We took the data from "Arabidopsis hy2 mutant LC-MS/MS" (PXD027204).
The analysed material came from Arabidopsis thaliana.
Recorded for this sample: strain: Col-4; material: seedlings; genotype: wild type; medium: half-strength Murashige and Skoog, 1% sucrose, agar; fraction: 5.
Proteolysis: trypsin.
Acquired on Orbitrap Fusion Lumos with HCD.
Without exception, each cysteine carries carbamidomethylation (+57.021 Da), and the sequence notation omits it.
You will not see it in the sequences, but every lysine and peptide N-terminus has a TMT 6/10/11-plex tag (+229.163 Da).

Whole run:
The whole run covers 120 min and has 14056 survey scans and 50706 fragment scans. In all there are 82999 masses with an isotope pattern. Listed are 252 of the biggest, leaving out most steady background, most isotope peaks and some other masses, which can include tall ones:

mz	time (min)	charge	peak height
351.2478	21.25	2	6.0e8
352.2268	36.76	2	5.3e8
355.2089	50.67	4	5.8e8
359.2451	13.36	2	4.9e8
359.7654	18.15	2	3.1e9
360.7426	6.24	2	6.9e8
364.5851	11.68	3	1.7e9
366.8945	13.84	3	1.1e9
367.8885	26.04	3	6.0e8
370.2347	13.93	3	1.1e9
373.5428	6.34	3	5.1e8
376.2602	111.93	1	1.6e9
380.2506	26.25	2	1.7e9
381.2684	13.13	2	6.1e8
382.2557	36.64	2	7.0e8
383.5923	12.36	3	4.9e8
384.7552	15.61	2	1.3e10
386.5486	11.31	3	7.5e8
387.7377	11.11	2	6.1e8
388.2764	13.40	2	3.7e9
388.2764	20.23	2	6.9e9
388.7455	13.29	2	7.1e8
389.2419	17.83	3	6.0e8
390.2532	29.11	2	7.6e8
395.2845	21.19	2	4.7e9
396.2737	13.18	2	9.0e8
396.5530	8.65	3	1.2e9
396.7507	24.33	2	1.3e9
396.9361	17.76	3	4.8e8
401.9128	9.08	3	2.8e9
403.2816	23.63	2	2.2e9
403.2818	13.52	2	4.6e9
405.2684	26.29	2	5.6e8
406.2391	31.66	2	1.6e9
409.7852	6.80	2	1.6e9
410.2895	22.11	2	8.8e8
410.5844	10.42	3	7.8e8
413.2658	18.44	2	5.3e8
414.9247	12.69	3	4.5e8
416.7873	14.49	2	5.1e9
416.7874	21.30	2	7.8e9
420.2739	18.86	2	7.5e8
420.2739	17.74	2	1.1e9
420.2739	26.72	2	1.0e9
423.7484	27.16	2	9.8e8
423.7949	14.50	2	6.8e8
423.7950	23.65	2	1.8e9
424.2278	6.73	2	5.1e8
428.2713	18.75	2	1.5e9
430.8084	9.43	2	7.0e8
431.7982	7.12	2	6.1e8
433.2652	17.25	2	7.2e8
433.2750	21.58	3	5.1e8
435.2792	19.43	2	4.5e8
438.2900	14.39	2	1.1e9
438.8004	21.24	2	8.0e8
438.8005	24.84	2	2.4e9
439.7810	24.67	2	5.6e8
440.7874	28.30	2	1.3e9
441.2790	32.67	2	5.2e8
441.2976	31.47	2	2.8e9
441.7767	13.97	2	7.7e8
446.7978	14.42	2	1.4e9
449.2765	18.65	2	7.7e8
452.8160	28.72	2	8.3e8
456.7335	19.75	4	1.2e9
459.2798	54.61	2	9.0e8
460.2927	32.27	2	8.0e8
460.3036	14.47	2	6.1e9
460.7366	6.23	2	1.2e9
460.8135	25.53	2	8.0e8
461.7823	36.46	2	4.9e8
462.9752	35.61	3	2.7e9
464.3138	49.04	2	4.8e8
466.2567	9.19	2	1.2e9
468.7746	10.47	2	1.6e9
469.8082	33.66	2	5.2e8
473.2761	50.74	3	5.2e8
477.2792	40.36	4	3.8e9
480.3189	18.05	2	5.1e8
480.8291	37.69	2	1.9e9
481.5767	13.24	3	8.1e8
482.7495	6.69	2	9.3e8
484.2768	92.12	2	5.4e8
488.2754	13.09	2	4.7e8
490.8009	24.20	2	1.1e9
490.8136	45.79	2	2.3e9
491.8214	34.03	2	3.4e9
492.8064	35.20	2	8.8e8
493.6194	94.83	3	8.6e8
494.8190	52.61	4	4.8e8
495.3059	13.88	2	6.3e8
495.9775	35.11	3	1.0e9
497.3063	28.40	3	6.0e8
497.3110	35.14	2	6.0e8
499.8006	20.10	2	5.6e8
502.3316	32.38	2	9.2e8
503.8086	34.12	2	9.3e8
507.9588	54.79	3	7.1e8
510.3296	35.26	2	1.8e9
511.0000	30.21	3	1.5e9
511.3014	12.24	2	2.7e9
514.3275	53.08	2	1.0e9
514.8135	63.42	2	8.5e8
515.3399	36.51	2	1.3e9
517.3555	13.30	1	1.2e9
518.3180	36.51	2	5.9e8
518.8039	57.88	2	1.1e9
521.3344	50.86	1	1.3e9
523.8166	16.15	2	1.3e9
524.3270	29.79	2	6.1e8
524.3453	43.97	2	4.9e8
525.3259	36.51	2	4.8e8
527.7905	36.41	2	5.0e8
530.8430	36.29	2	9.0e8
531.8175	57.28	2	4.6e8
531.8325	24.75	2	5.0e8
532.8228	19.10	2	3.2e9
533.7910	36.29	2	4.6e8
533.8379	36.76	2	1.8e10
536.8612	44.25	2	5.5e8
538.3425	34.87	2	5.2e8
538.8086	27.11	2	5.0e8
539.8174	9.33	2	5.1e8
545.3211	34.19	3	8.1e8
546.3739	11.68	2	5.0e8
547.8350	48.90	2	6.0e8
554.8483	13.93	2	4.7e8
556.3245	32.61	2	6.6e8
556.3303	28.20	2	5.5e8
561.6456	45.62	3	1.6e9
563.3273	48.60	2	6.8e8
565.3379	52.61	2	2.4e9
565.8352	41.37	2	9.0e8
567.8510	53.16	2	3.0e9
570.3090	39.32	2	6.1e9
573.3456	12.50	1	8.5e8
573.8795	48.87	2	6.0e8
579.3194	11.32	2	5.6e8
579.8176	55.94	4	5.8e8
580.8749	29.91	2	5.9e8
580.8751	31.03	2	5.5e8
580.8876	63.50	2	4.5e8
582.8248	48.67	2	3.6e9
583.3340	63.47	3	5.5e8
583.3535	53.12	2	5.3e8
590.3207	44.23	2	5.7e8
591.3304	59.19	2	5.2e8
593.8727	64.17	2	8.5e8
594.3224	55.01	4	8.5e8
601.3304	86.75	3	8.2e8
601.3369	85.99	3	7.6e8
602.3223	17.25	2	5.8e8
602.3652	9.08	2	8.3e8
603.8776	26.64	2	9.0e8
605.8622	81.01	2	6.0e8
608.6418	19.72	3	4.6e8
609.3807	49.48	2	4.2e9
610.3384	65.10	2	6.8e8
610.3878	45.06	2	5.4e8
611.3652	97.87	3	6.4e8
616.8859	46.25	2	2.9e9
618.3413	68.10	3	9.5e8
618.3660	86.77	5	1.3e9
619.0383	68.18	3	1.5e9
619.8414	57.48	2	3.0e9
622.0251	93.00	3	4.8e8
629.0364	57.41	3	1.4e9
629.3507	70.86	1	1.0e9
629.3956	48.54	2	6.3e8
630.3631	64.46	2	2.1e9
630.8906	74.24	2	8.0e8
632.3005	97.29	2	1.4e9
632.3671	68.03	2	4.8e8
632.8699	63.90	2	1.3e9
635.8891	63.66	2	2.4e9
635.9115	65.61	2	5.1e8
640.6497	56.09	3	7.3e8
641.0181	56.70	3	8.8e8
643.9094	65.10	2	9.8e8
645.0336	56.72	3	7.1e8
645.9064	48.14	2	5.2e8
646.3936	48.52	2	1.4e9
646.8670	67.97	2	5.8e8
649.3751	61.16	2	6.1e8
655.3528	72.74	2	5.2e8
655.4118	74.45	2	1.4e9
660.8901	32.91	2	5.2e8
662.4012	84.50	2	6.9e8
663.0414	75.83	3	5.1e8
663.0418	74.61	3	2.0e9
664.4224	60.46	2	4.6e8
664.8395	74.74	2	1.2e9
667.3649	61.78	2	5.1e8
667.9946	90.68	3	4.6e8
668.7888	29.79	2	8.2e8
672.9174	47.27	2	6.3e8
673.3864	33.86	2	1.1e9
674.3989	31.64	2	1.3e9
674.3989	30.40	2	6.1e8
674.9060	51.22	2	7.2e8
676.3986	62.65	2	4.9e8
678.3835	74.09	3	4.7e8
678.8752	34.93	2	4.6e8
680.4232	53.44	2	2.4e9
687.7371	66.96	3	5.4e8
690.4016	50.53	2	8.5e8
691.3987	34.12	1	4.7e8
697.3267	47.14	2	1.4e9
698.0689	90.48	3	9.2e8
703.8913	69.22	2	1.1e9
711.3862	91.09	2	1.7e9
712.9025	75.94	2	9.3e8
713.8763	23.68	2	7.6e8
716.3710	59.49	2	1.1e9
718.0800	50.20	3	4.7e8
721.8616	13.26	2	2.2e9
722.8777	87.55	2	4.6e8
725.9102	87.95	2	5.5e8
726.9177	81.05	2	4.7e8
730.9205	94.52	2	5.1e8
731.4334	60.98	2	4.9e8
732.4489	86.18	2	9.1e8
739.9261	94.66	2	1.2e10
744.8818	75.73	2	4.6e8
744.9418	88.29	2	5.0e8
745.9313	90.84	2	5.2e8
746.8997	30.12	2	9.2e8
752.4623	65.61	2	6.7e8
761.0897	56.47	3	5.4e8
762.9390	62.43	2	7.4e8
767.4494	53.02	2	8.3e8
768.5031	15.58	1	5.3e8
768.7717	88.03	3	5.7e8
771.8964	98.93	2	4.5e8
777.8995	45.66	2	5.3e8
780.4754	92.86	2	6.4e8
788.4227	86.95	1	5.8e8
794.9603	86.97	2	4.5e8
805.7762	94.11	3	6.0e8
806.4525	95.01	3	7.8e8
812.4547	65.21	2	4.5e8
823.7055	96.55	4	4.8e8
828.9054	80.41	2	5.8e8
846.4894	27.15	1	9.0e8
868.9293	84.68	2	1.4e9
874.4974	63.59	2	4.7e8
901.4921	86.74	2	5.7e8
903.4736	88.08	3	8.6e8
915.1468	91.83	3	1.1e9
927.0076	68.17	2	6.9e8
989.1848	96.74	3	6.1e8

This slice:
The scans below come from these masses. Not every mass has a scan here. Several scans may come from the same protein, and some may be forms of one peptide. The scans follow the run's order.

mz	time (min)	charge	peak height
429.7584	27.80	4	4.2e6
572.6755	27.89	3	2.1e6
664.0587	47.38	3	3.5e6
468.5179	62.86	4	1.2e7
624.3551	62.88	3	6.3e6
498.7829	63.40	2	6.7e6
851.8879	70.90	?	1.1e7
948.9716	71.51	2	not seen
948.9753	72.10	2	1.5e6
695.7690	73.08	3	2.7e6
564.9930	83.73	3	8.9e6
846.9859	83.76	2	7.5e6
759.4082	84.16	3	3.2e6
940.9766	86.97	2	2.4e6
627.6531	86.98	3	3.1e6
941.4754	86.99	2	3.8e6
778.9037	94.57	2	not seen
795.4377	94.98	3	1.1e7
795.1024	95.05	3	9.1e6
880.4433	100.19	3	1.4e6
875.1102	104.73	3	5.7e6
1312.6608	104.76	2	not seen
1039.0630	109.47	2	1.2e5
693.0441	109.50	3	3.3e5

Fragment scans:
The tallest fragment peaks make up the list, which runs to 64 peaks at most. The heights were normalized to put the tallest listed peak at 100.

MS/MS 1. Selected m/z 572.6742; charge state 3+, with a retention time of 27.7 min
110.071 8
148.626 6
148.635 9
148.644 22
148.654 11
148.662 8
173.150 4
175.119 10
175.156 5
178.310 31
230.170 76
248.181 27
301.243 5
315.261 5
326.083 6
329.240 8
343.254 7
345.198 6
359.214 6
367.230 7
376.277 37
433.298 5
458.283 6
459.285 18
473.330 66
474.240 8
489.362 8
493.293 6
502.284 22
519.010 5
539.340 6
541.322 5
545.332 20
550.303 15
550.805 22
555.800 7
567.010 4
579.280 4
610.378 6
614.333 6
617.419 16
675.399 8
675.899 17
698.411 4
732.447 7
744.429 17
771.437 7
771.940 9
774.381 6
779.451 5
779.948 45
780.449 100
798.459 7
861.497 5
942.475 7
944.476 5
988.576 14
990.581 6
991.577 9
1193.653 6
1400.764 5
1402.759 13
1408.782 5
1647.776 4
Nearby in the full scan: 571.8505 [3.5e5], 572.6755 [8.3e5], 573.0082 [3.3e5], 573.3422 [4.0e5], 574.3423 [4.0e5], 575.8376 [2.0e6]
Matches:
1. HMKEDQLK, 90%
Peaks accounted for: [(110.071, "imm. H"), (230.170, "cleaved tag"), (367.230, "b1"), (376.277, "y1"), (489.362, "y2"), (550.303, "b5(2+)"), (614.333, "b6(2+)"), (617.419, "y3"), (675.399, "y7(2+)"), (732.447, "y4"), (861.497, "y5")]

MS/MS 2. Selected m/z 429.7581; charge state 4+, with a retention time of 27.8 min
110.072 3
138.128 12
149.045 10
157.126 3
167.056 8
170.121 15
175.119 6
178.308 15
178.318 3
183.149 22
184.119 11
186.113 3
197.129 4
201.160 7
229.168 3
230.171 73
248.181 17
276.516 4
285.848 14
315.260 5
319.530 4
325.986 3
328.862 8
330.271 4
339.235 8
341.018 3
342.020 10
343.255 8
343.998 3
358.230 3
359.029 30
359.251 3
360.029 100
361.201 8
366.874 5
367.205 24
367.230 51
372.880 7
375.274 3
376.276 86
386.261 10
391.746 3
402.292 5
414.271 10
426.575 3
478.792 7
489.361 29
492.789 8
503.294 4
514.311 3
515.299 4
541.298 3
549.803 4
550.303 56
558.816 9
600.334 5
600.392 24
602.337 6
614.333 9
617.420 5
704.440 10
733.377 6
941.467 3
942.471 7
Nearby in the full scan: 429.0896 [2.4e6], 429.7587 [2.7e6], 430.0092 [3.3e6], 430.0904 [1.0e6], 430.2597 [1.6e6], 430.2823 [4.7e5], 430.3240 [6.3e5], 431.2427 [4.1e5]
Same neutral mass as scan 1, in a different charge state and at about the same time. Shared peaks include that scan's b1, b5(2+), b6(2+), y1, y2 and y3.
Matches:
1. HMKEDQLK, 99%
Peaks accounted for: [(110.072, "imm. H"), (184.119, "b1(2+)"), (230.171, "cleaved tag"), (285.848, "b3(3+)"), (328.862, "b4(3+)"), (339.235, "a1"), (359.251, "y1-NH3"), (367.205, "b5(3+)"), (367.230, "b1"), (376.276, "y1"), (489.361, "y2"), (492.789, "b4(2+)"), (541.298, "b5-H2O(2+)"), (550.303, "b5(2+)"), (600.392, "y3-NH3"), (602.337, "internal-KED"), (614.333, "b6(2+)"), (617.420, "y3"), (733.377, "internal-MKED")]

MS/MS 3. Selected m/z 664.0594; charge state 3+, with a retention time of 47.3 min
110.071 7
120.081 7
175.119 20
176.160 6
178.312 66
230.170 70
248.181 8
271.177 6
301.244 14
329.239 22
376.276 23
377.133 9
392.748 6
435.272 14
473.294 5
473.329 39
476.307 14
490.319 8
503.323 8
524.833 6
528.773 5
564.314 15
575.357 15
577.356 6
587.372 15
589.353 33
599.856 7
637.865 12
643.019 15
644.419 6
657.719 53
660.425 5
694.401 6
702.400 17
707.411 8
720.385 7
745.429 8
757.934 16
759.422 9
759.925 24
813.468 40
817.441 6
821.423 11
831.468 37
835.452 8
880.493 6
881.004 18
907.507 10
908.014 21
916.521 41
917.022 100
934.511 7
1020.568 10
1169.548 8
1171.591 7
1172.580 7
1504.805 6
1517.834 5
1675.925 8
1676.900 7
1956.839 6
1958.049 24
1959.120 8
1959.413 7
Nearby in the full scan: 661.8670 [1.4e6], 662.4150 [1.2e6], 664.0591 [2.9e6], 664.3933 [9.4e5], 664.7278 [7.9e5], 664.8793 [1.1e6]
Matches:
1. VFTGGKEPENPK, 99%
Peaks accounted for: [(120.081, "imm. F"), (230.170, "cleaved tag"), (301.244, "a1"), (329.239, "b1"), (376.276, "y1"), (473.329, "y2"), (476.307, "b2"), (524.833, "b6(2+)"), (577.356, "b3"), (587.372, "y3"), (589.353, "b7(2+)"), (702.400, "b9(2+)"), (707.411, "y9(2+)"), (757.934, "y10(2+)"), (759.422, "b10(2+)"), (813.468, "y5"), (831.468, "y11(2+)"), (1517.834, "b10")]

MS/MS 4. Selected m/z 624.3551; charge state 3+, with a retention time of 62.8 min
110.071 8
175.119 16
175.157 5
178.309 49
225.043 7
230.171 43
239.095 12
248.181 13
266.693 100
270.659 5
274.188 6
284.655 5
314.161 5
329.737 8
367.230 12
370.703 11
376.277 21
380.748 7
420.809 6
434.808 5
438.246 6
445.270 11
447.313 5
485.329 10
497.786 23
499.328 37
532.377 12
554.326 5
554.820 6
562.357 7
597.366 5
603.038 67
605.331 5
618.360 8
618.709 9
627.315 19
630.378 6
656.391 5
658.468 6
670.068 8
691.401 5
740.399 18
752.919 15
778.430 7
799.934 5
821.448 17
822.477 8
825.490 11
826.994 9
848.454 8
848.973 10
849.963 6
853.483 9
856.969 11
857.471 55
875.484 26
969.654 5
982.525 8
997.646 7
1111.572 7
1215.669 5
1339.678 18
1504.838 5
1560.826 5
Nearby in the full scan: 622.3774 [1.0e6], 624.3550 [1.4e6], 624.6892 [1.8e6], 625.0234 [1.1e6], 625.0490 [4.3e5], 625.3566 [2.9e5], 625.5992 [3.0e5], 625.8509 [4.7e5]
Matches:
1. HMEIIEEIDKR, 99%
Peaks accounted for: [(110.071, "imm. H"), (175.119, "y1"), (230.171, "cleaved tag"), (266.693, "y2(2+)"), (314.161, "b3(2+)"), (367.230, "b1"), (370.703, "b4(2+)"), (380.748, "y4(2+)"), (445.270, "y5(2+)"), (532.377, "y2"), (627.315, "b3"), (630.378, "y3-NH3"), (740.399, "b4"), (752.919, "y10(2+)"), (825.490, "a5"), (848.973, "b10(2+)"), (853.483, "b5"), (982.525, "b6"), (1111.572, "b7"), (1339.678, "b9"), (1504.838, "y10")]
Looks chimeric with: AKPLEPSEWK, charge 3, m/z 624.71; its peaks: y1 376.277, y2 562.357, b2 658.468, y3 691.401, y4 778.430, y5 875.484, b5 997.646

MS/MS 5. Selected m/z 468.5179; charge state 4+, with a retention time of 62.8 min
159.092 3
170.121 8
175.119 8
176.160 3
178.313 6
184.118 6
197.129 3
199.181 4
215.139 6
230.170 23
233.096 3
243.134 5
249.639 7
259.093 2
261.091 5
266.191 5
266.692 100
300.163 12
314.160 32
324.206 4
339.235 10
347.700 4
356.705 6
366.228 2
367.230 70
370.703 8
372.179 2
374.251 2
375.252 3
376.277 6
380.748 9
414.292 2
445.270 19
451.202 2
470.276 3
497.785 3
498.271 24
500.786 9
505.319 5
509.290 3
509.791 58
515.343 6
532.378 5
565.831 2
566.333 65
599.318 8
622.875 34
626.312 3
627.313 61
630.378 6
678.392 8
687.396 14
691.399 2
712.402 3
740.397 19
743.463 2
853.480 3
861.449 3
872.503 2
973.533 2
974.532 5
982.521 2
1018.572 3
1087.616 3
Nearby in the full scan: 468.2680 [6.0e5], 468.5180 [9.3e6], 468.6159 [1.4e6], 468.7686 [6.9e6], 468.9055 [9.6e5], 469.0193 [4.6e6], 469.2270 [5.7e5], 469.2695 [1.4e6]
Same neutral mass as scan 4, in a different charge state and at about the same time. Recurring here: scan 4's b4(2+), b5, b6, y1, y2, y2(2+), y4(2+) and y5(2+).
Matches:
1. HMEIIEEIDKR, 99%
Peaks accounted for: [(175.119, "y1"), (184.118, "b1(2+)"), (215.139, "internal-EI-CO"), (230.170, "cleaved tag"), (233.096, "internal-ME-CO"), (243.134, "internal-EI"), (249.639, "b2(2+)"), (259.093, "internal-EE"), (261.091, "internal-ME"), (266.692, "y2(2+)"), (314.160, "b3(2+)"), (324.206, "y3(2+)"), (339.235, "a1"), (367.230, "b1"), (370.703, "b4(2+)"), (372.179, "internal-IEE"), (380.748, "y4(2+)"), (445.270, "y5(2+)"), (470.276, "a2"), (498.271, "b2"), (500.786, "y6-H2O(2+)"), (509.791, "y6(2+)"), (532.378, "y2"), (566.333, "y7(2+)"), (599.318, "a3"), (622.875, "y8(2+)"), (627.313, "b3"), (630.378, "y3-NH3"), (678.392, "y9-H2O(2+)"), (687.396, "y9(2+)"), (712.402, "a4"), (740.397, "b4"), (743.463, "y4-NH3"), (853.480, "b5"), (872.503, "y5-NH3"), (982.521, "b6"), (1018.572, "y6")]

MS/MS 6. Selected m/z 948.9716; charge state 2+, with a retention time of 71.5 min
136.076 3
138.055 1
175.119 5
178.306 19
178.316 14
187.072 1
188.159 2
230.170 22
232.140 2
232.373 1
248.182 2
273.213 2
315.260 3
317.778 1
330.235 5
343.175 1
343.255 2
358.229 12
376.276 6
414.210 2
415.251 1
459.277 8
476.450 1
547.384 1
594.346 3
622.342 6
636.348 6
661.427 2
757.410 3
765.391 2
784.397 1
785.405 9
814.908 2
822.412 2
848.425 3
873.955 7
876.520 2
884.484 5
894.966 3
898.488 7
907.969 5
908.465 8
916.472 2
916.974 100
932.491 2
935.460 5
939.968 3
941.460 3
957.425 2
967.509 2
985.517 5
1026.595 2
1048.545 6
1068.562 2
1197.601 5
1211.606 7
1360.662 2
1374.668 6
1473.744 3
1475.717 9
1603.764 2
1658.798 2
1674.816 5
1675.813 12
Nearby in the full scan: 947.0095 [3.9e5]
Matches:
1. QTYYLSM(ox)EYLQGR, 99%
Peaks accounted for: [(136.076, "imm. Y"), (175.119, "y1"), (230.170, "cleaved tag"), (232.140, "y2"), (330.235, "a1"), (343.175, "y3-NH3"), (358.229, "b1"), (459.277, "b2"), (594.346, "a3"), (622.342, "b3"), (636.348, "y5"), (757.410, "a4"), (765.391, "y6"), (785.405, "b4"), (848.425, "y7-CH4SO"), (898.488, "b5"), (916.974, "p-CH4SO(2+)"), (935.460, "y8-CH4SO"), (939.968, "p-H2O(2+)"), (967.509, "b6-H2O"), (985.517, "b6"), (1048.545, "y9-CH4SO"), (1068.562, "b7-CH4SO"), (1197.601, "b8-CH4SO"), (1211.606, "y10-CH4SO"), (1360.662, "b9-CH4SO"), (1374.668, "y11-CH4SO"), (1473.744, "b10-CH4SO"), (1475.717, "y12-CH4SO")]

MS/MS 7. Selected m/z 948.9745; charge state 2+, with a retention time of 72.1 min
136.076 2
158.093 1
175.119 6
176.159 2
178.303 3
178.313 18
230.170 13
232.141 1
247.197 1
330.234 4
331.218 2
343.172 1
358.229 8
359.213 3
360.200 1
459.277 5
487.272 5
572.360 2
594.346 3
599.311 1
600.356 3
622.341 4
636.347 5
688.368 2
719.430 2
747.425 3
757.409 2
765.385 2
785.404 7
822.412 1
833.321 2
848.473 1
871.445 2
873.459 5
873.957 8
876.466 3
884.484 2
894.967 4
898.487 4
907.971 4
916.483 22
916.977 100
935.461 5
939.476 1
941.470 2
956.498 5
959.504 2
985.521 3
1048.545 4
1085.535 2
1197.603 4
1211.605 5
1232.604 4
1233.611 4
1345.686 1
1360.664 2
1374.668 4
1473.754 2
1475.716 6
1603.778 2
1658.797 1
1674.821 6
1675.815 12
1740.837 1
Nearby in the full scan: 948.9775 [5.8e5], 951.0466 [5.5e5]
Same precursor as scan 6. Shared peaks include that scan's b3, b4, b5, b6, y1, y2, y5 and y6.
Matches:
1. QTYYLSM(ox)EYLQGR, 99%
Peaks accounted for: [(136.076, "imm. Y"), (158.093, "y1-NH3"), (175.119, "y1"), (230.170, "cleaved tag"), (232.141, "y2"), (330.234, "a1"), (343.172, "y3-NH3"), (358.229, "b1"), (360.200, "y3"), (459.277, "b2"), (594.346, "a3"), (622.341, "b3"), (636.347, "y5"), (757.409, "a4"), (765.385, "y6"), (785.404, "b4"), (898.487, "b5"), (916.977, "p-CH4SO(2+)"), (935.461, "y8-CH4SO"), (985.521, "b6"), (1048.545, "y9-CH4SO"), (1197.603, "b8-CH4SO"), (1211.605, "y10-CH4SO"), (1360.664, "b9-CH4SO"), (1374.668, "y11-CH4SO"), (1473.754, "b10-CH4SO"), (1475.716, "y12-CH4SO")]

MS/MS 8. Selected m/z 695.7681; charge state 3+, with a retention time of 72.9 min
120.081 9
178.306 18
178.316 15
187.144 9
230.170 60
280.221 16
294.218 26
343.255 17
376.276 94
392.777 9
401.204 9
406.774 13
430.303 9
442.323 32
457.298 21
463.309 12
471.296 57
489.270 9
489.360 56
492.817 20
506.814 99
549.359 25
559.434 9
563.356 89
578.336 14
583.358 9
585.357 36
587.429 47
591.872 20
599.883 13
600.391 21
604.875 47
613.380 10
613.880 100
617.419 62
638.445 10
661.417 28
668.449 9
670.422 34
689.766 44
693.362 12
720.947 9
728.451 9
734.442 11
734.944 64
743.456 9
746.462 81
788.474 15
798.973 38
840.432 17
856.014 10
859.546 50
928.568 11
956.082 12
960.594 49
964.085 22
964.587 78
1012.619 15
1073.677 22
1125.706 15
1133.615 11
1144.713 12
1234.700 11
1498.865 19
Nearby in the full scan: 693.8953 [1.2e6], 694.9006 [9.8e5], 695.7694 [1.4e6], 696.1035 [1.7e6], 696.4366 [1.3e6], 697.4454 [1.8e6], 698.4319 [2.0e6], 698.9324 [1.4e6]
Matches:
1. KPQEALTLEQLK, 99%
Peaks accounted for: [(230.170, "cleaved tag"), (294.218, "b1(2+)"), (376.276, "y1"), (406.774, "b3(2+)"), (471.296, "b4(2+)"), (489.360, "y2"), (506.814, "b5(2+)"), (559.434, "a1"), (563.356, "b6(2+)"), (587.429, "b1"), (600.391, "y3-NH3"), (604.875, "b7-H2O(2+)"), (613.880, "b7(2+)"), (617.419, "y3"), (661.417, "b8-H2O(2+)"), (670.422, "b8(2+)"), (689.766, "p-H2O(3+)"), (728.451, "y4-H2O"), (734.944, "b9(2+)"), (746.462, "y4"), (798.973, "b10(2+)"), (859.546, "y5"), (960.594, "y6"), (1012.619, "b5"), (1073.677, "y7"), (1125.706, "b6"), (1144.713, "y8"), (1498.865, "y11")]
Looks chimeric with: IQNPPPEQIFDDSK, charge 3, m/z 696.05; its peaks: y2 463.309, y3 578.336, b3 585.357, y4 693.362, y5 840.432, b8 1133.615

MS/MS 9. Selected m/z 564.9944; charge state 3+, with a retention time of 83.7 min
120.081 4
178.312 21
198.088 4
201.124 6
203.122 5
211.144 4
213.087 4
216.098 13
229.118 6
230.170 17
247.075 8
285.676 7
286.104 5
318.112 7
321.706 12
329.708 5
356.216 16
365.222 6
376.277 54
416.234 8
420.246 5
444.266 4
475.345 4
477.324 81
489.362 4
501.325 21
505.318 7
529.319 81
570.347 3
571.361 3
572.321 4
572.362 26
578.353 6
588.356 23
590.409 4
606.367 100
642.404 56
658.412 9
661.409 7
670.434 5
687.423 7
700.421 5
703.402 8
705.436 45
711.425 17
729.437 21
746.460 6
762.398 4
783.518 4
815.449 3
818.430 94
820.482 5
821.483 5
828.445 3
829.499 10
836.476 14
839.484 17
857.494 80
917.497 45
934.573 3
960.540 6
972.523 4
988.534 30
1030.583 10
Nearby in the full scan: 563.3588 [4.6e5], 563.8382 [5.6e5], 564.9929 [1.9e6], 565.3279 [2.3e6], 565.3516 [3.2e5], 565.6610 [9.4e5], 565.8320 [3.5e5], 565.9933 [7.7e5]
Matches:
1. EGIISQMVETK, 99%
Peaks accounted for: [(198.088, "internal-SQ-H2O"), (201.124, "internal-IS"), (216.098, "internal-SQ"), (229.118, "internal-VE"), (230.170, "cleaved tag"), (376.277, "y1"), (416.234, "b2"), (477.324, "y2"), (501.325, "a3"), (529.319, "b3"), (588.356, "y3-H2O"), (606.367, "y3"), (642.404, "b4"), (687.423, "y4-H2O"), (705.436, "y4"), (711.425, "b5-H2O"), (729.437, "b5"), (829.499, "a6"), (836.476, "y5"), (839.484, "b6-H2O"), (857.494, "b6"), (960.540, "a7"), (988.534, "b7")]

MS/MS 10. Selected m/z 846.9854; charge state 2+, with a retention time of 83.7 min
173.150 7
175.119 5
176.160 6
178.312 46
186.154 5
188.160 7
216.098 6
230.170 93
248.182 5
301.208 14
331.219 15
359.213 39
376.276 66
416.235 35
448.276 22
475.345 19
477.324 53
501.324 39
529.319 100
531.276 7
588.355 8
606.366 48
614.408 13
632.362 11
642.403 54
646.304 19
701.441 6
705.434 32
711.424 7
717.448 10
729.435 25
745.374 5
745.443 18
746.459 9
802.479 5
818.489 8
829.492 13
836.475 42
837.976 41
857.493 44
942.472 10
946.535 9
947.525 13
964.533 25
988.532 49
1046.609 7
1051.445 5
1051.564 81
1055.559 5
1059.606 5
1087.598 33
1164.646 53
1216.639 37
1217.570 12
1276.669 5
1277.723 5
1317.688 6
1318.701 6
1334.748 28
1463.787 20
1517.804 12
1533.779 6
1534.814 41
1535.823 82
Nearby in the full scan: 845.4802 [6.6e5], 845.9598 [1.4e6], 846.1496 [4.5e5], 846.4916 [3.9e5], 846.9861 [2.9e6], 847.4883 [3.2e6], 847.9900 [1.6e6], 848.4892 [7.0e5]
The same neutral mass as scan 9, at another charge and at about the same time. Shared peaks include scan 9's b5, b6, b7, y1, y2, y3, y4 and y5.
Matches:
1. EGIISQMVETK, 99%
Peaks accounted for: [(216.098, "internal-SQ"), (230.170, "cleaved tag"), (331.219, "a1"), (359.213, "b1"), (376.276, "y1"), (416.235, "b2"), (477.324, "y2"), (501.324, "a3"), (529.319, "b3"), (588.355, "y3-H2O"), (606.366, "y3"), (614.408, "a4"), (642.403, "b4"), (701.441, "a5"), (705.434, "y4"), (711.424, "b5-H2O"), (729.435, "b5"), (836.475, "y5"), (837.976, "p-H2O(2+)"), (857.493, "b6"), (964.533, "y6"), (988.532, "b7"), (1051.564, "y7"), (1059.606, "a8"), (1087.598, "b8"), (1164.646, "y8"), (1216.639, "b9"), (1277.723, "y9"), (1317.688, "b10"), (1318.701, "b10 M+1"), (1334.748, "y10")]

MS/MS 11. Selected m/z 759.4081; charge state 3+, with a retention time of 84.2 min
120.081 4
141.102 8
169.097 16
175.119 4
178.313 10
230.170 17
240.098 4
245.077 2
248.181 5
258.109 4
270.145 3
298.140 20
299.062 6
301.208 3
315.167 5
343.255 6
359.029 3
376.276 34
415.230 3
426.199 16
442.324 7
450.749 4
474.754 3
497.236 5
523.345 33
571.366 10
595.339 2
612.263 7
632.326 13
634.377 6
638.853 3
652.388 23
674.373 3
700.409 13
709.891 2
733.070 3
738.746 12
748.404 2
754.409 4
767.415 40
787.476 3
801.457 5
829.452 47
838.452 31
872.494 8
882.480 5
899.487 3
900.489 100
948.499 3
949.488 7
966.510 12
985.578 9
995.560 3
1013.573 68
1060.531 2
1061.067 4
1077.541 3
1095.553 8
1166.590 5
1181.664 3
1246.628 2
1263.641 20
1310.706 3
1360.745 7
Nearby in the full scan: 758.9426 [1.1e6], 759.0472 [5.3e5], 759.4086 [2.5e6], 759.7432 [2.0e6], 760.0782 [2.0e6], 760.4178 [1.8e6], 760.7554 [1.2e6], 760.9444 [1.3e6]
Matches:
1. LVEEEALPAEQADEFK, 99%
Peaks accounted for: [(120.081, "imm. F"), (141.102, "internal-PA-CO"), (169.097, "internal-PA"), (230.170, "cleaved tag"), (240.098, "internal-EQ-H2O"), (245.077, "internal-DE"), (258.109, "internal-EQ"), (298.140, "internal-PAE"), (343.255, "b1"), (376.276, "y1"), (426.199, "internal-PAEQ"), (442.324, "b2"), (474.754, "y6-H2O(2+)"), (497.236, "internal-PAEQA"), (523.345, "y2"), (571.366, "b3"), (612.263, "internal-PAEQAD"), (632.326, "y9(2+)"), (634.377, "y3-H2O"), (652.388, "y3"), (700.409, "b4"), (767.415, "y4"), (801.457, "a5"), (829.452, "b5"), (838.452, "y5"), (872.494, "a6"), (882.480, "b6-H2O"), (900.489, "b6"), (948.499, "y6-H2O"), (949.488, "y6-NH3"), (966.510, "y6"), (985.578, "a7"), (995.560, "b7-H2O"), (1013.573, "b7"), (1077.541, "y7-H2O"), (1095.553, "y7"), (1166.590, "y8"), (1181.664, "b9"), (1246.628, "y9-NH3"), (1263.641, "y9"), (1310.706, "b10")]

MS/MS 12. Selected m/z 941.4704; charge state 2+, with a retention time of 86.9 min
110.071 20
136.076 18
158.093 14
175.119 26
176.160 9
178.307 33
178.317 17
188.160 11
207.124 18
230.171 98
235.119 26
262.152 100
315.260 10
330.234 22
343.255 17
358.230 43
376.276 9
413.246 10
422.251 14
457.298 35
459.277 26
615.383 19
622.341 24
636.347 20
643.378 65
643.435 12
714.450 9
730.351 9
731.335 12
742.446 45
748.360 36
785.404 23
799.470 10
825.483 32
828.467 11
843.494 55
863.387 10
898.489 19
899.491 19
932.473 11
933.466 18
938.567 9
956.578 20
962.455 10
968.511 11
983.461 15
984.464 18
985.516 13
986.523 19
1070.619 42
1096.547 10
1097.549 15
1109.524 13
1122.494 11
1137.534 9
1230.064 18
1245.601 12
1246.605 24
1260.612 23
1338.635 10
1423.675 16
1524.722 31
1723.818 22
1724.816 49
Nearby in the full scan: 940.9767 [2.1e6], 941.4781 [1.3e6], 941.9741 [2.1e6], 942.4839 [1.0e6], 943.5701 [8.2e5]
Matches:
1. QTYYLSMEYLQGR selected as M+1, 50%
2. QTYYLSMEYLQ(deam)GR, 5%
3. something else, 45%
Fragments explained for the first candidate: [(136.076, "imm. Y"), (158.093, "y1-NH3"), (175.119, "y1"), (230.171, "cleaved tag"), (330.234, "a1"), (358.230, "b1"), (459.277, "b2"), (622.341, "b3"), (636.347, "y5"), (748.360, "y6-NH3"), (785.404, "b4"), (898.489, "b5"), (899.491, "b5 M+1"), (983.461, "y8"), (984.464, "y8 M+1"), (985.516, "b6"), (986.523, "b6 M+1"), (1096.547, "y9"), (1097.549, "y9 M+1"), (1245.601, "b8"), (1246.605, "b8 M+1")]

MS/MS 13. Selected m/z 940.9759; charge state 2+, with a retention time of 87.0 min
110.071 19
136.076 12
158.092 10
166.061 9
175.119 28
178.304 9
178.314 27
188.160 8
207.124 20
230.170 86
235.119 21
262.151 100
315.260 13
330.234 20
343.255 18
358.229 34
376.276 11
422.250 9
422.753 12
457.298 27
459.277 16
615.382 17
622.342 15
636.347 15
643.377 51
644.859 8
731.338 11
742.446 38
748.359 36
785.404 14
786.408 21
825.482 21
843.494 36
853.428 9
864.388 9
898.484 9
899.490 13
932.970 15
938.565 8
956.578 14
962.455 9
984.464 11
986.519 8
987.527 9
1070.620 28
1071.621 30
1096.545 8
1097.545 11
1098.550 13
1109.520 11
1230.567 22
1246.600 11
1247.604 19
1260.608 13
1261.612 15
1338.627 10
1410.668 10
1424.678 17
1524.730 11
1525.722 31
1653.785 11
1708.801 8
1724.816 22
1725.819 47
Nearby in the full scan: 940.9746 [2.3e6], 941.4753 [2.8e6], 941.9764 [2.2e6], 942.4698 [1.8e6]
Compared with scan 6, this peptide measures about 15.99 Da lighter. Shared peaks include scan 6's b1, b2, b3, b4, b5, y1 and y5.
Matches:
1. QTYYLSMEYLQGR, 99%
Peaks accounted for: [(136.076, "imm. Y"), (158.092, "y1-NH3"), (175.119, "y1"), (230.170, "cleaved tag"), (330.234, "a1"), (358.229, "b1"), (459.277, "b2"), (622.342, "b3"), (636.347, "y5"), (748.359, "y6-NH3"), (785.404, "b4"), (898.484, "b5"), (1096.545, "y9"), (1097.545, "y9 M+1"), (1098.550, "b7-H2O")]

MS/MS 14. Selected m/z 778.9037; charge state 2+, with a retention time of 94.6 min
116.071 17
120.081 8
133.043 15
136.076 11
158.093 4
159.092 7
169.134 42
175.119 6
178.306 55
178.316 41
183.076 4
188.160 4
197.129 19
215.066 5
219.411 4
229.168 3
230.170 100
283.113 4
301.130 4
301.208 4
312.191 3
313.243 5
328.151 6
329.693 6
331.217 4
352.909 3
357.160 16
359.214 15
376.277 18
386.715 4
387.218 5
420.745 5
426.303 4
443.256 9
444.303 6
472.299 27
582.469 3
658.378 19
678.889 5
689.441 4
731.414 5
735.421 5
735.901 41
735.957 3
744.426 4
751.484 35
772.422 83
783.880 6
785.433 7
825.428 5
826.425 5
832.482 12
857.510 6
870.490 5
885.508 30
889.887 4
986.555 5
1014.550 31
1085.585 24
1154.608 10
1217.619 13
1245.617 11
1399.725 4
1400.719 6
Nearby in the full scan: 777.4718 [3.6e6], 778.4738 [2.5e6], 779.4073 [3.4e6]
Matches:
1. EIWNIEACPVP, 99%
Peaks accounted for: [(116.071, "y1"), (133.043, "imm. C(cam)"), (159.092, "imm. W"), (197.129, "y2-H2O"), (230.170, "cleaved tag"), (312.191, "y3"), (331.217, "a1"), (357.160, "internal-CPV"), (359.214, "b1"), (444.303, "a2"), (472.299, "b2"), (658.378, "b3"), (744.426, "a4"), (772.422, "b4"), (857.510, "a5"), (885.508, "b5"), (986.555, "a6"), (1014.550, "b6"), (1085.585, "b7"), (1217.619, "a8"), (1245.617, "b8")]

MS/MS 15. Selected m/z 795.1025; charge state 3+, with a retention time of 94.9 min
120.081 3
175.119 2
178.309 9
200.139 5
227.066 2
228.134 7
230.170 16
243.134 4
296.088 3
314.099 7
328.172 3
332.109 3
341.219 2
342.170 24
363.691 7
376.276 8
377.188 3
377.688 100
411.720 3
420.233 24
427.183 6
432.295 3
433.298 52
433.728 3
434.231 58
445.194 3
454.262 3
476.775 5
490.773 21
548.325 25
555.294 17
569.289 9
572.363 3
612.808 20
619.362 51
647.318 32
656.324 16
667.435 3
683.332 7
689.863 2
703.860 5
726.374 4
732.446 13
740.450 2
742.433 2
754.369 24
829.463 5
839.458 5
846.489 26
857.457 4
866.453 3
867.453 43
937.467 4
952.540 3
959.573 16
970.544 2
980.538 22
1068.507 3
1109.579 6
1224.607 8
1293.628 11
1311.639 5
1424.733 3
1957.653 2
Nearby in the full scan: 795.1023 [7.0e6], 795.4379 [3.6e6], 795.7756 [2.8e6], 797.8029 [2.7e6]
Matches:
1. SHDNALIEDSIINIADGK, 99%
Peaks accounted for: [(200.139, "internal-IN-CO"), (228.134, "internal-IN"), (230.170, "cleaved tag"), (243.134, "internal-IE"), (314.099, "internal-EDS-H2O"), (332.109, "internal-EDS"), (341.219, "internal-IIN"), (342.170, "b4(2+)"), (376.276, "y1"), (377.688, "b5(2+)"), (433.298, "y2"), (434.231, "b6(2+)"), (445.194, "internal-IEDS"), (454.262, "b2"), (490.773, "b7(2+)"), (548.325, "y3"), (555.294, "b8(2+)"), (569.289, "b3"), (612.808, "b9(2+)"), (619.362, "y4"), (647.318, "b10-H2O(2+)"), (656.324, "b10(2+)"), (683.332, "b4"), (703.860, "b11-H2O(2+)"), (726.374, "a5"), (732.446, "y5"), (754.369, "b5"), (829.463, "y6-NH3"), (839.458, "a6"), (846.489, "y6"), (867.453, "b6"), (952.540, "a7"), (959.573, "y7"), (980.538, "b7"), (1109.579, "b8"), (1224.607, "b9"), (1293.628, "b10-H2O"), (1311.639, "b10"), (1424.733, "b11")]

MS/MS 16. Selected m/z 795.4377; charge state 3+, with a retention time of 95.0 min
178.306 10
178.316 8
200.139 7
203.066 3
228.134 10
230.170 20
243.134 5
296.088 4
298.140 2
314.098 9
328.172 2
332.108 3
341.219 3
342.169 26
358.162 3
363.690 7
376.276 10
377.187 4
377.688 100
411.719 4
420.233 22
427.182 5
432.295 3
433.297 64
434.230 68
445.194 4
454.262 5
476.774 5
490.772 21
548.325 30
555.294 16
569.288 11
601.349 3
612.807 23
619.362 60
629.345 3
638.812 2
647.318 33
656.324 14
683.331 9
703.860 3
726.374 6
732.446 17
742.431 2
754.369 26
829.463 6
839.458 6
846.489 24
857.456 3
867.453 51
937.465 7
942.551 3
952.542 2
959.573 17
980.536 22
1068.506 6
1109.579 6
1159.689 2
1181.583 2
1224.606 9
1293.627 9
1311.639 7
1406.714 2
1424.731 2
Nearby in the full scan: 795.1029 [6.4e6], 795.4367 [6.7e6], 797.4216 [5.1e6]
Matches:
1. SHDNALIEDSIINIADGK selected as M+1, 99%
Peaks accounted for: [(200.139, "internal-IN-CO"), (203.066, "internal-DS"), (228.134, "internal-IN"), (230.170, "cleaved tag"), (243.134, "internal-IE"), (314.098, "internal-EDS-H2O"), (332.108, "internal-EDS"), (341.219, "internal-IIN"), (342.169, "b4(2+)"), (358.162, "internal-IED"), (376.276, "y1"), (377.688, "b5(2+)"), (433.297, "y2"), (434.230, "b6(2+)"), (445.194, "internal-IEDS"), (454.262, "b2"), (490.772, "b7(2+)"), (548.325, "y3"), (555.294, "b8(2+)"), (569.288, "b3"), (601.349, "y4-H2O"), (612.807, "b9(2+)"), (619.362, "y4"), (629.345, "y10-NH3(2+)"), (647.318, "b10-H2O(2+)"), (656.324, "b10(2+)"), (683.331, "b4"), (703.860, "b11-H2O(2+)"), (726.374, "a5"), (732.446, "y5"), (754.369, "b5"), (829.463, "y6-NH3"), (839.458, "a6"), (846.489, "y6"), (867.453, "b6"), (942.551, "y7-NH3"), (952.542, "a7"), (959.573, "y7"), (980.536, "b7"), (1109.579, "b8"), (1159.689, "y9"), (1224.606, "b9"), (1293.627, "b10-H2O"), (1311.639, "b10"), (1406.714, "b11-H2O"), (1424.731, "b11")]

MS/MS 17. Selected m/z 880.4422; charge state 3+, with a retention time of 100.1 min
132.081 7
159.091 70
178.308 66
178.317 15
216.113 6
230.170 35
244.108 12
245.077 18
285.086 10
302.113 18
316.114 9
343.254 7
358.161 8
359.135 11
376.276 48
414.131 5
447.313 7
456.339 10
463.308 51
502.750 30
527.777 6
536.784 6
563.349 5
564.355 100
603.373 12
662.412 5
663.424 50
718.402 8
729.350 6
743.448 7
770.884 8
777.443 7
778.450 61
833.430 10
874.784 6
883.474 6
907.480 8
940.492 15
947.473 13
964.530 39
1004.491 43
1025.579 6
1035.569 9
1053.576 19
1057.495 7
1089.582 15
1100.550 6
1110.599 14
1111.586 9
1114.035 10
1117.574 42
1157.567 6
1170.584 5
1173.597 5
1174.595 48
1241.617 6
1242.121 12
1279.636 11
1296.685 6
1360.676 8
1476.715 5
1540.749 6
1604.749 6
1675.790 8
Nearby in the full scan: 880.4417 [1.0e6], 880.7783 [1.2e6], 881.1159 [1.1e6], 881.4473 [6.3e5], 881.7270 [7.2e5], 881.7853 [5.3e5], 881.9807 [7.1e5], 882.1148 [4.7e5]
Matches:
1. LLM(ox)DDNGLGWDEAWDVTSK, 99%
Peaks accounted for: [(159.091, "imm. W"), (216.113, "internal-GW-CO"), (230.170, "cleaved tag"), (244.108, "internal-GW"), (245.077, "internal-DE"), (302.113, "internal-WD"), (316.114, "internal-DEA"), (343.254, "b1"), (359.135, "internal-GWD"), (376.276, "y1"), (456.339, "b2"), (463.308, "y2"), (564.355, "y3"), (603.373, "b3"), (663.424, "y4"), (718.402, "b4"), (778.450, "y5"), (833.430, "b5"), (883.474, "b6-CH4SO"), (940.492, "b7-CH4SO"), (947.473, "b6"), (964.530, "y6"), (1004.491, "b7"), (1035.569, "y7"), (1053.576, "b8-CH4SO"), (1089.582, "a8"), (1100.550, "b8-NH3"), (1110.599, "b9-CH4SO"), (1117.574, "b8"), (1157.567, "b9-NH3"), (1174.595, "b9"), (1279.636, "y9"), (1296.685, "b10-CH4SO"), (1360.676, "b10"), (1540.749, "b12-CH4SO"), (1604.749, "b12"), (1675.790, "b13")]

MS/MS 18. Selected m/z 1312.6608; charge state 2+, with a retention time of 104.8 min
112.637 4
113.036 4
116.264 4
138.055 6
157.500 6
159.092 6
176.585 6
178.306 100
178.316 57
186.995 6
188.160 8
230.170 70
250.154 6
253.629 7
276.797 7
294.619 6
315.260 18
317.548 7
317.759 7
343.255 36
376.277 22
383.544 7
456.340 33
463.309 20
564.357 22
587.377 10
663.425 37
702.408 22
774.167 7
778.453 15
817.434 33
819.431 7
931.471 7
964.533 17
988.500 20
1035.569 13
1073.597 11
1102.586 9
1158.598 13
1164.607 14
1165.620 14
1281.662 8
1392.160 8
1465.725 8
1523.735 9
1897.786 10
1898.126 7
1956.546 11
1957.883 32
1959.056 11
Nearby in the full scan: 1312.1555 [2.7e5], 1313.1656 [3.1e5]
Matches:
1. LLMDDNGLGWDEAWDVTSK selected as M+1, 99%
Peaks accounted for: [(159.092, "imm. W"), (230.170, "cleaved tag"), (315.260, "a1"), (343.255, "b1"), (376.277, "y1"), (456.340, "b2"), (463.309, "y2"), (564.357, "y3"), (587.377, "b3"), (663.425, "y4"), (702.408, "b4"), (778.453, "y5"), (817.434, "b5"), (931.471, "b6"), (964.533, "y6"), (988.500, "b7"), (1035.569, "y7"), (1158.598, "b9"), (1164.607, "y8"), (1165.620, "y8 M+1"), (1465.725, "y10")]

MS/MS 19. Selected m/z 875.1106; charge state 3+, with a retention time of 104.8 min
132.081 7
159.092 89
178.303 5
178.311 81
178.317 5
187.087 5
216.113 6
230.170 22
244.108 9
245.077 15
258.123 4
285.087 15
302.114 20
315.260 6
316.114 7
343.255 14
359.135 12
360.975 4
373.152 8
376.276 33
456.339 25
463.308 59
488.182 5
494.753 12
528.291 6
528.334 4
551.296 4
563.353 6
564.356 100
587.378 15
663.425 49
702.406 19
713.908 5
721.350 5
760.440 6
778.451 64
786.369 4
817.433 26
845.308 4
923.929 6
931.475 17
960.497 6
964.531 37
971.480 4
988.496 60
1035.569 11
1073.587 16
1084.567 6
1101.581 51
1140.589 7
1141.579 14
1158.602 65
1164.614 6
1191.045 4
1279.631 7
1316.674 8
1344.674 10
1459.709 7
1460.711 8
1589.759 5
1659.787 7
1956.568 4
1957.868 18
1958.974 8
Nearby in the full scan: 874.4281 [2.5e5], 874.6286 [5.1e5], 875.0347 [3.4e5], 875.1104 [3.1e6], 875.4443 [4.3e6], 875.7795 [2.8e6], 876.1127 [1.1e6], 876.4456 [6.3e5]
Compared with scan 17, this peptide measures about 15.99 Da lighter. Shared peaks include scan 17's y1, y2, y3, y4, y5, y6, y7 and y9. Moved by the same mass: that scan's b3 to 587.378, b4 to 702.406, b5 to 817.433, b6 to 931.475, b7 to 988.496.
Matches:
1. LLMDDNGLGWDEAWDVTSK, 99%
Peaks accounted for: [(159.092, "imm. W"), (216.113, "internal-GW-CO"), (230.170, "cleaved tag"), (244.108, "internal-GW"), (245.077, "internal-DE"), (258.123, "internal-AW"), (302.114, "internal-WD"), (315.260, "a1"), (316.114, "internal-DEA"), (343.255, "b1"), (359.135, "internal-GWD"), (373.152, "internal-AWD"), (376.276, "y1"), (456.339, "b2"), (463.308, "y2"), (564.356, "y3"), (587.378, "b3"), (663.425, "y4"), (702.406, "b4"), (760.440, "y5-H2O"), (778.451, "y5"), (817.433, "b5"), (931.475, "b6"), (960.497, "a7"), (964.531, "y6"), (988.496, "b7"), (1035.569, "y7"), (1073.587, "a8"), (1101.581, "b8"), (1140.589, "b9-H2O"), (1141.579, "b9-NH3"), (1158.602, "b9"), (1164.614, "y8"), (1279.631, "y9"), (1344.674, "b10"), (1459.709, "b11"), (1460.711, "b11 M+1"), (1659.787, "b13")]

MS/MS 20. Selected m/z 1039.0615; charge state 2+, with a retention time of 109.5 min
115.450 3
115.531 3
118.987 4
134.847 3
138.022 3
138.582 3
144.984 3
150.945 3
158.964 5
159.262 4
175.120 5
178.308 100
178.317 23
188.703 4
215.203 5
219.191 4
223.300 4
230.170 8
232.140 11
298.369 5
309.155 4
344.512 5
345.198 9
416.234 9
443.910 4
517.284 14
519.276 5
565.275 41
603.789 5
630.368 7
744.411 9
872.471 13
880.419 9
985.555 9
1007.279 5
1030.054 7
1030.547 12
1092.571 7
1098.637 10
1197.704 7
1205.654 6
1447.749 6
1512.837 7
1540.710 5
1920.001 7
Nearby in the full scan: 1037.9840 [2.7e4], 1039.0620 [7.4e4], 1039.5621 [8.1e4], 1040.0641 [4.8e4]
Matches:
1. DATLNQLLVSLDGFEGR, 99%
Peaks accounted for: [(175.120, "y1"), (230.170, "cleaved tag"), (232.140, "y2"), (345.198, "b1"), (416.234, "b2"), (517.284, "b3"), (565.275, "y5"), (630.368, "b4"), (744.411, "b5"), (872.471, "b6"), (880.419, "y8"), (985.555, "b7"), (1030.054, "p-H2O(2+)"), (1030.547, "p-NH3(2+)"), (1092.571, "y10"), (1098.637, "b8"), (1197.704, "b9"), (1205.654, "y11"), (1447.749, "y13"), (1512.837, "b12")]

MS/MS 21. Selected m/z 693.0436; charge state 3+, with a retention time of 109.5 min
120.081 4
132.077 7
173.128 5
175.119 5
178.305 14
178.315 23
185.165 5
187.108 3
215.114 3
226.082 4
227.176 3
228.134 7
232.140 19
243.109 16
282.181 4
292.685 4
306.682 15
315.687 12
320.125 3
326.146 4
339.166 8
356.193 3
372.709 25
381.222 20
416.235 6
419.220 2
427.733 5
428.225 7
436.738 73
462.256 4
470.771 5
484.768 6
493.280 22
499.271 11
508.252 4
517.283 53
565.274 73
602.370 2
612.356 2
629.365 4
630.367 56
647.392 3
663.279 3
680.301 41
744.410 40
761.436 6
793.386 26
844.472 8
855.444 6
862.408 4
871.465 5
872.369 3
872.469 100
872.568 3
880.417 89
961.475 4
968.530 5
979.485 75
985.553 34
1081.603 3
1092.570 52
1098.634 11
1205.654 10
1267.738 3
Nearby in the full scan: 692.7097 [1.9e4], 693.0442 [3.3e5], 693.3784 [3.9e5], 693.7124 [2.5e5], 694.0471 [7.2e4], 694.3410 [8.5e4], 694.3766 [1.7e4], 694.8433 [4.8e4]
The same neutral mass as scan 20, in a different charge state and at about the same time. Shared peaks include that scan's b7, b8, y1, y2, y5, y8, y10 and y11.
Matches:
1. DATLNQLLVSLDGFEGR, 99%
Peaks accounted for: [(120.081, "imm. F"), (175.119, "y1"), (187.108, "internal-VS"), (215.114, "y2-NH3"), (227.176, "internal-LL"), (228.134, "internal-LN"), (232.140, "y2"), (243.109, "internal-NQ"), (320.125, "internal-DGF"), (356.193, "internal-LNQ"), (416.235, "b2"), (499.271, "b3-H2O"), (508.252, "y4"), (517.283, "b3"), (565.274, "y5"), (602.370, "a4"), (612.356, "b4-H2O"), (630.367, "b4"), (663.279, "y6-NH3"), (680.301, "y6"), (744.410, "b5"), (793.386, "y7"), (844.472, "a6"), (855.444, "b6-NH3"), (862.408, "y8-H2O"), (872.469, "b6"), (880.417, "y8"), (961.475, "y9-H2O"), (968.530, "b7-NH3"), (979.485, "y9"), (985.553, "b7"), (1081.603, "b8-NH3"), (1092.570, "y10"), (1098.634, "b8"), (1205.654, "y11")]

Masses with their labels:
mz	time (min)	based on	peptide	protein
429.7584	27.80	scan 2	HMKEDQLK	HIT4
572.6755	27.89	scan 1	HMKEDQLK	HIT4
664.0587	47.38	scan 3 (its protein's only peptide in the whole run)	VFTGGKEPENPK	PMAT1 (rests on one peptide)
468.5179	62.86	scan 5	HMEIIEEIDKR	PHS2
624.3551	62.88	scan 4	HMEIIEEIDKR	PHS2
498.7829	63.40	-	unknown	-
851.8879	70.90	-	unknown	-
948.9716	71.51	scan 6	QTYYLSM(ox)EYLQGR	PHS2
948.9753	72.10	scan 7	QTYYLSM(ox)EYLQGR	PHS2
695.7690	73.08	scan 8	KPQEALTLEQLK	FTSHI2
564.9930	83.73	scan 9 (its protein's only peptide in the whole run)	EGIISQMVETK	hypothetical protein (A0A7G2DWJ3) (rests on one peptide)
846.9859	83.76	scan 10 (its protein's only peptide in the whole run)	EGIISQMVETK	hypothetical protein (A0A7G2DWJ3) (rests on one peptide)
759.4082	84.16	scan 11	LVEEEALPAEQADEFK	HIT4
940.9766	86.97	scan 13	QTYYLSMEYLQGR	PHS2
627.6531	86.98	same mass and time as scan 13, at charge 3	QTYYLSMEYLQGR	PHS2
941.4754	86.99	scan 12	QTYYLSMEYLQGR selected as M+1 (only a guess)	PHS2, if the peptide is right
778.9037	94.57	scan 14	EIWNIEACPVP	PHS2
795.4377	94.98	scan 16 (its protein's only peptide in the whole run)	SHDNALIEDSIINIADGK selected as M+1	AGD12 (rests on one peptide)
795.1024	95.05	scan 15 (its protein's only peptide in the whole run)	SHDNALIEDSIINIADGK	AGD12 (rests on one peptide)
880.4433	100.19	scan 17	LLM(ox)DDNGLGWDEAWDVTSK	PHS2
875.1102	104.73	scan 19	LLMDDNGLGWDEAWDVTSK	PHS2
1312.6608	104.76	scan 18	LLMDDNGLGWDEAWDVTSK selected as M+1	PHS2
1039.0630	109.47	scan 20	DATLNQLLVSLDGFEGR	FTSHI2
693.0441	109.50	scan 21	DATLNQLLVSLDGFEGR	FTSHI2

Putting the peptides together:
- Scans 1, 2 and 11: 2 peptides of Protein HEAT INTOLERANT 4 (HIT4, A2RVJ8). These scans cover residues 286-293 and 345-360 of its 434 residues.
- Scans 4, 5, 6, 7, 13, 14, 17, 18 and 19: 4 peptides of Alpha-glucan phosphorylase 2, cytosolic (PHS2, Q9SD76). These scans cover residues 84-96, 354-372, 401-411 and 831-841 of its 841 residues. Scan 12 may belong here too.
- Scans 8, 20 and 21: 2 peptides of Probable inactive ATP-dependent zinc metalloprotease FTSHI 2, chloroplastic (FTSHI2, A8MPR5). These scans cover residues 92-103 and 530-546 of its 876 residues.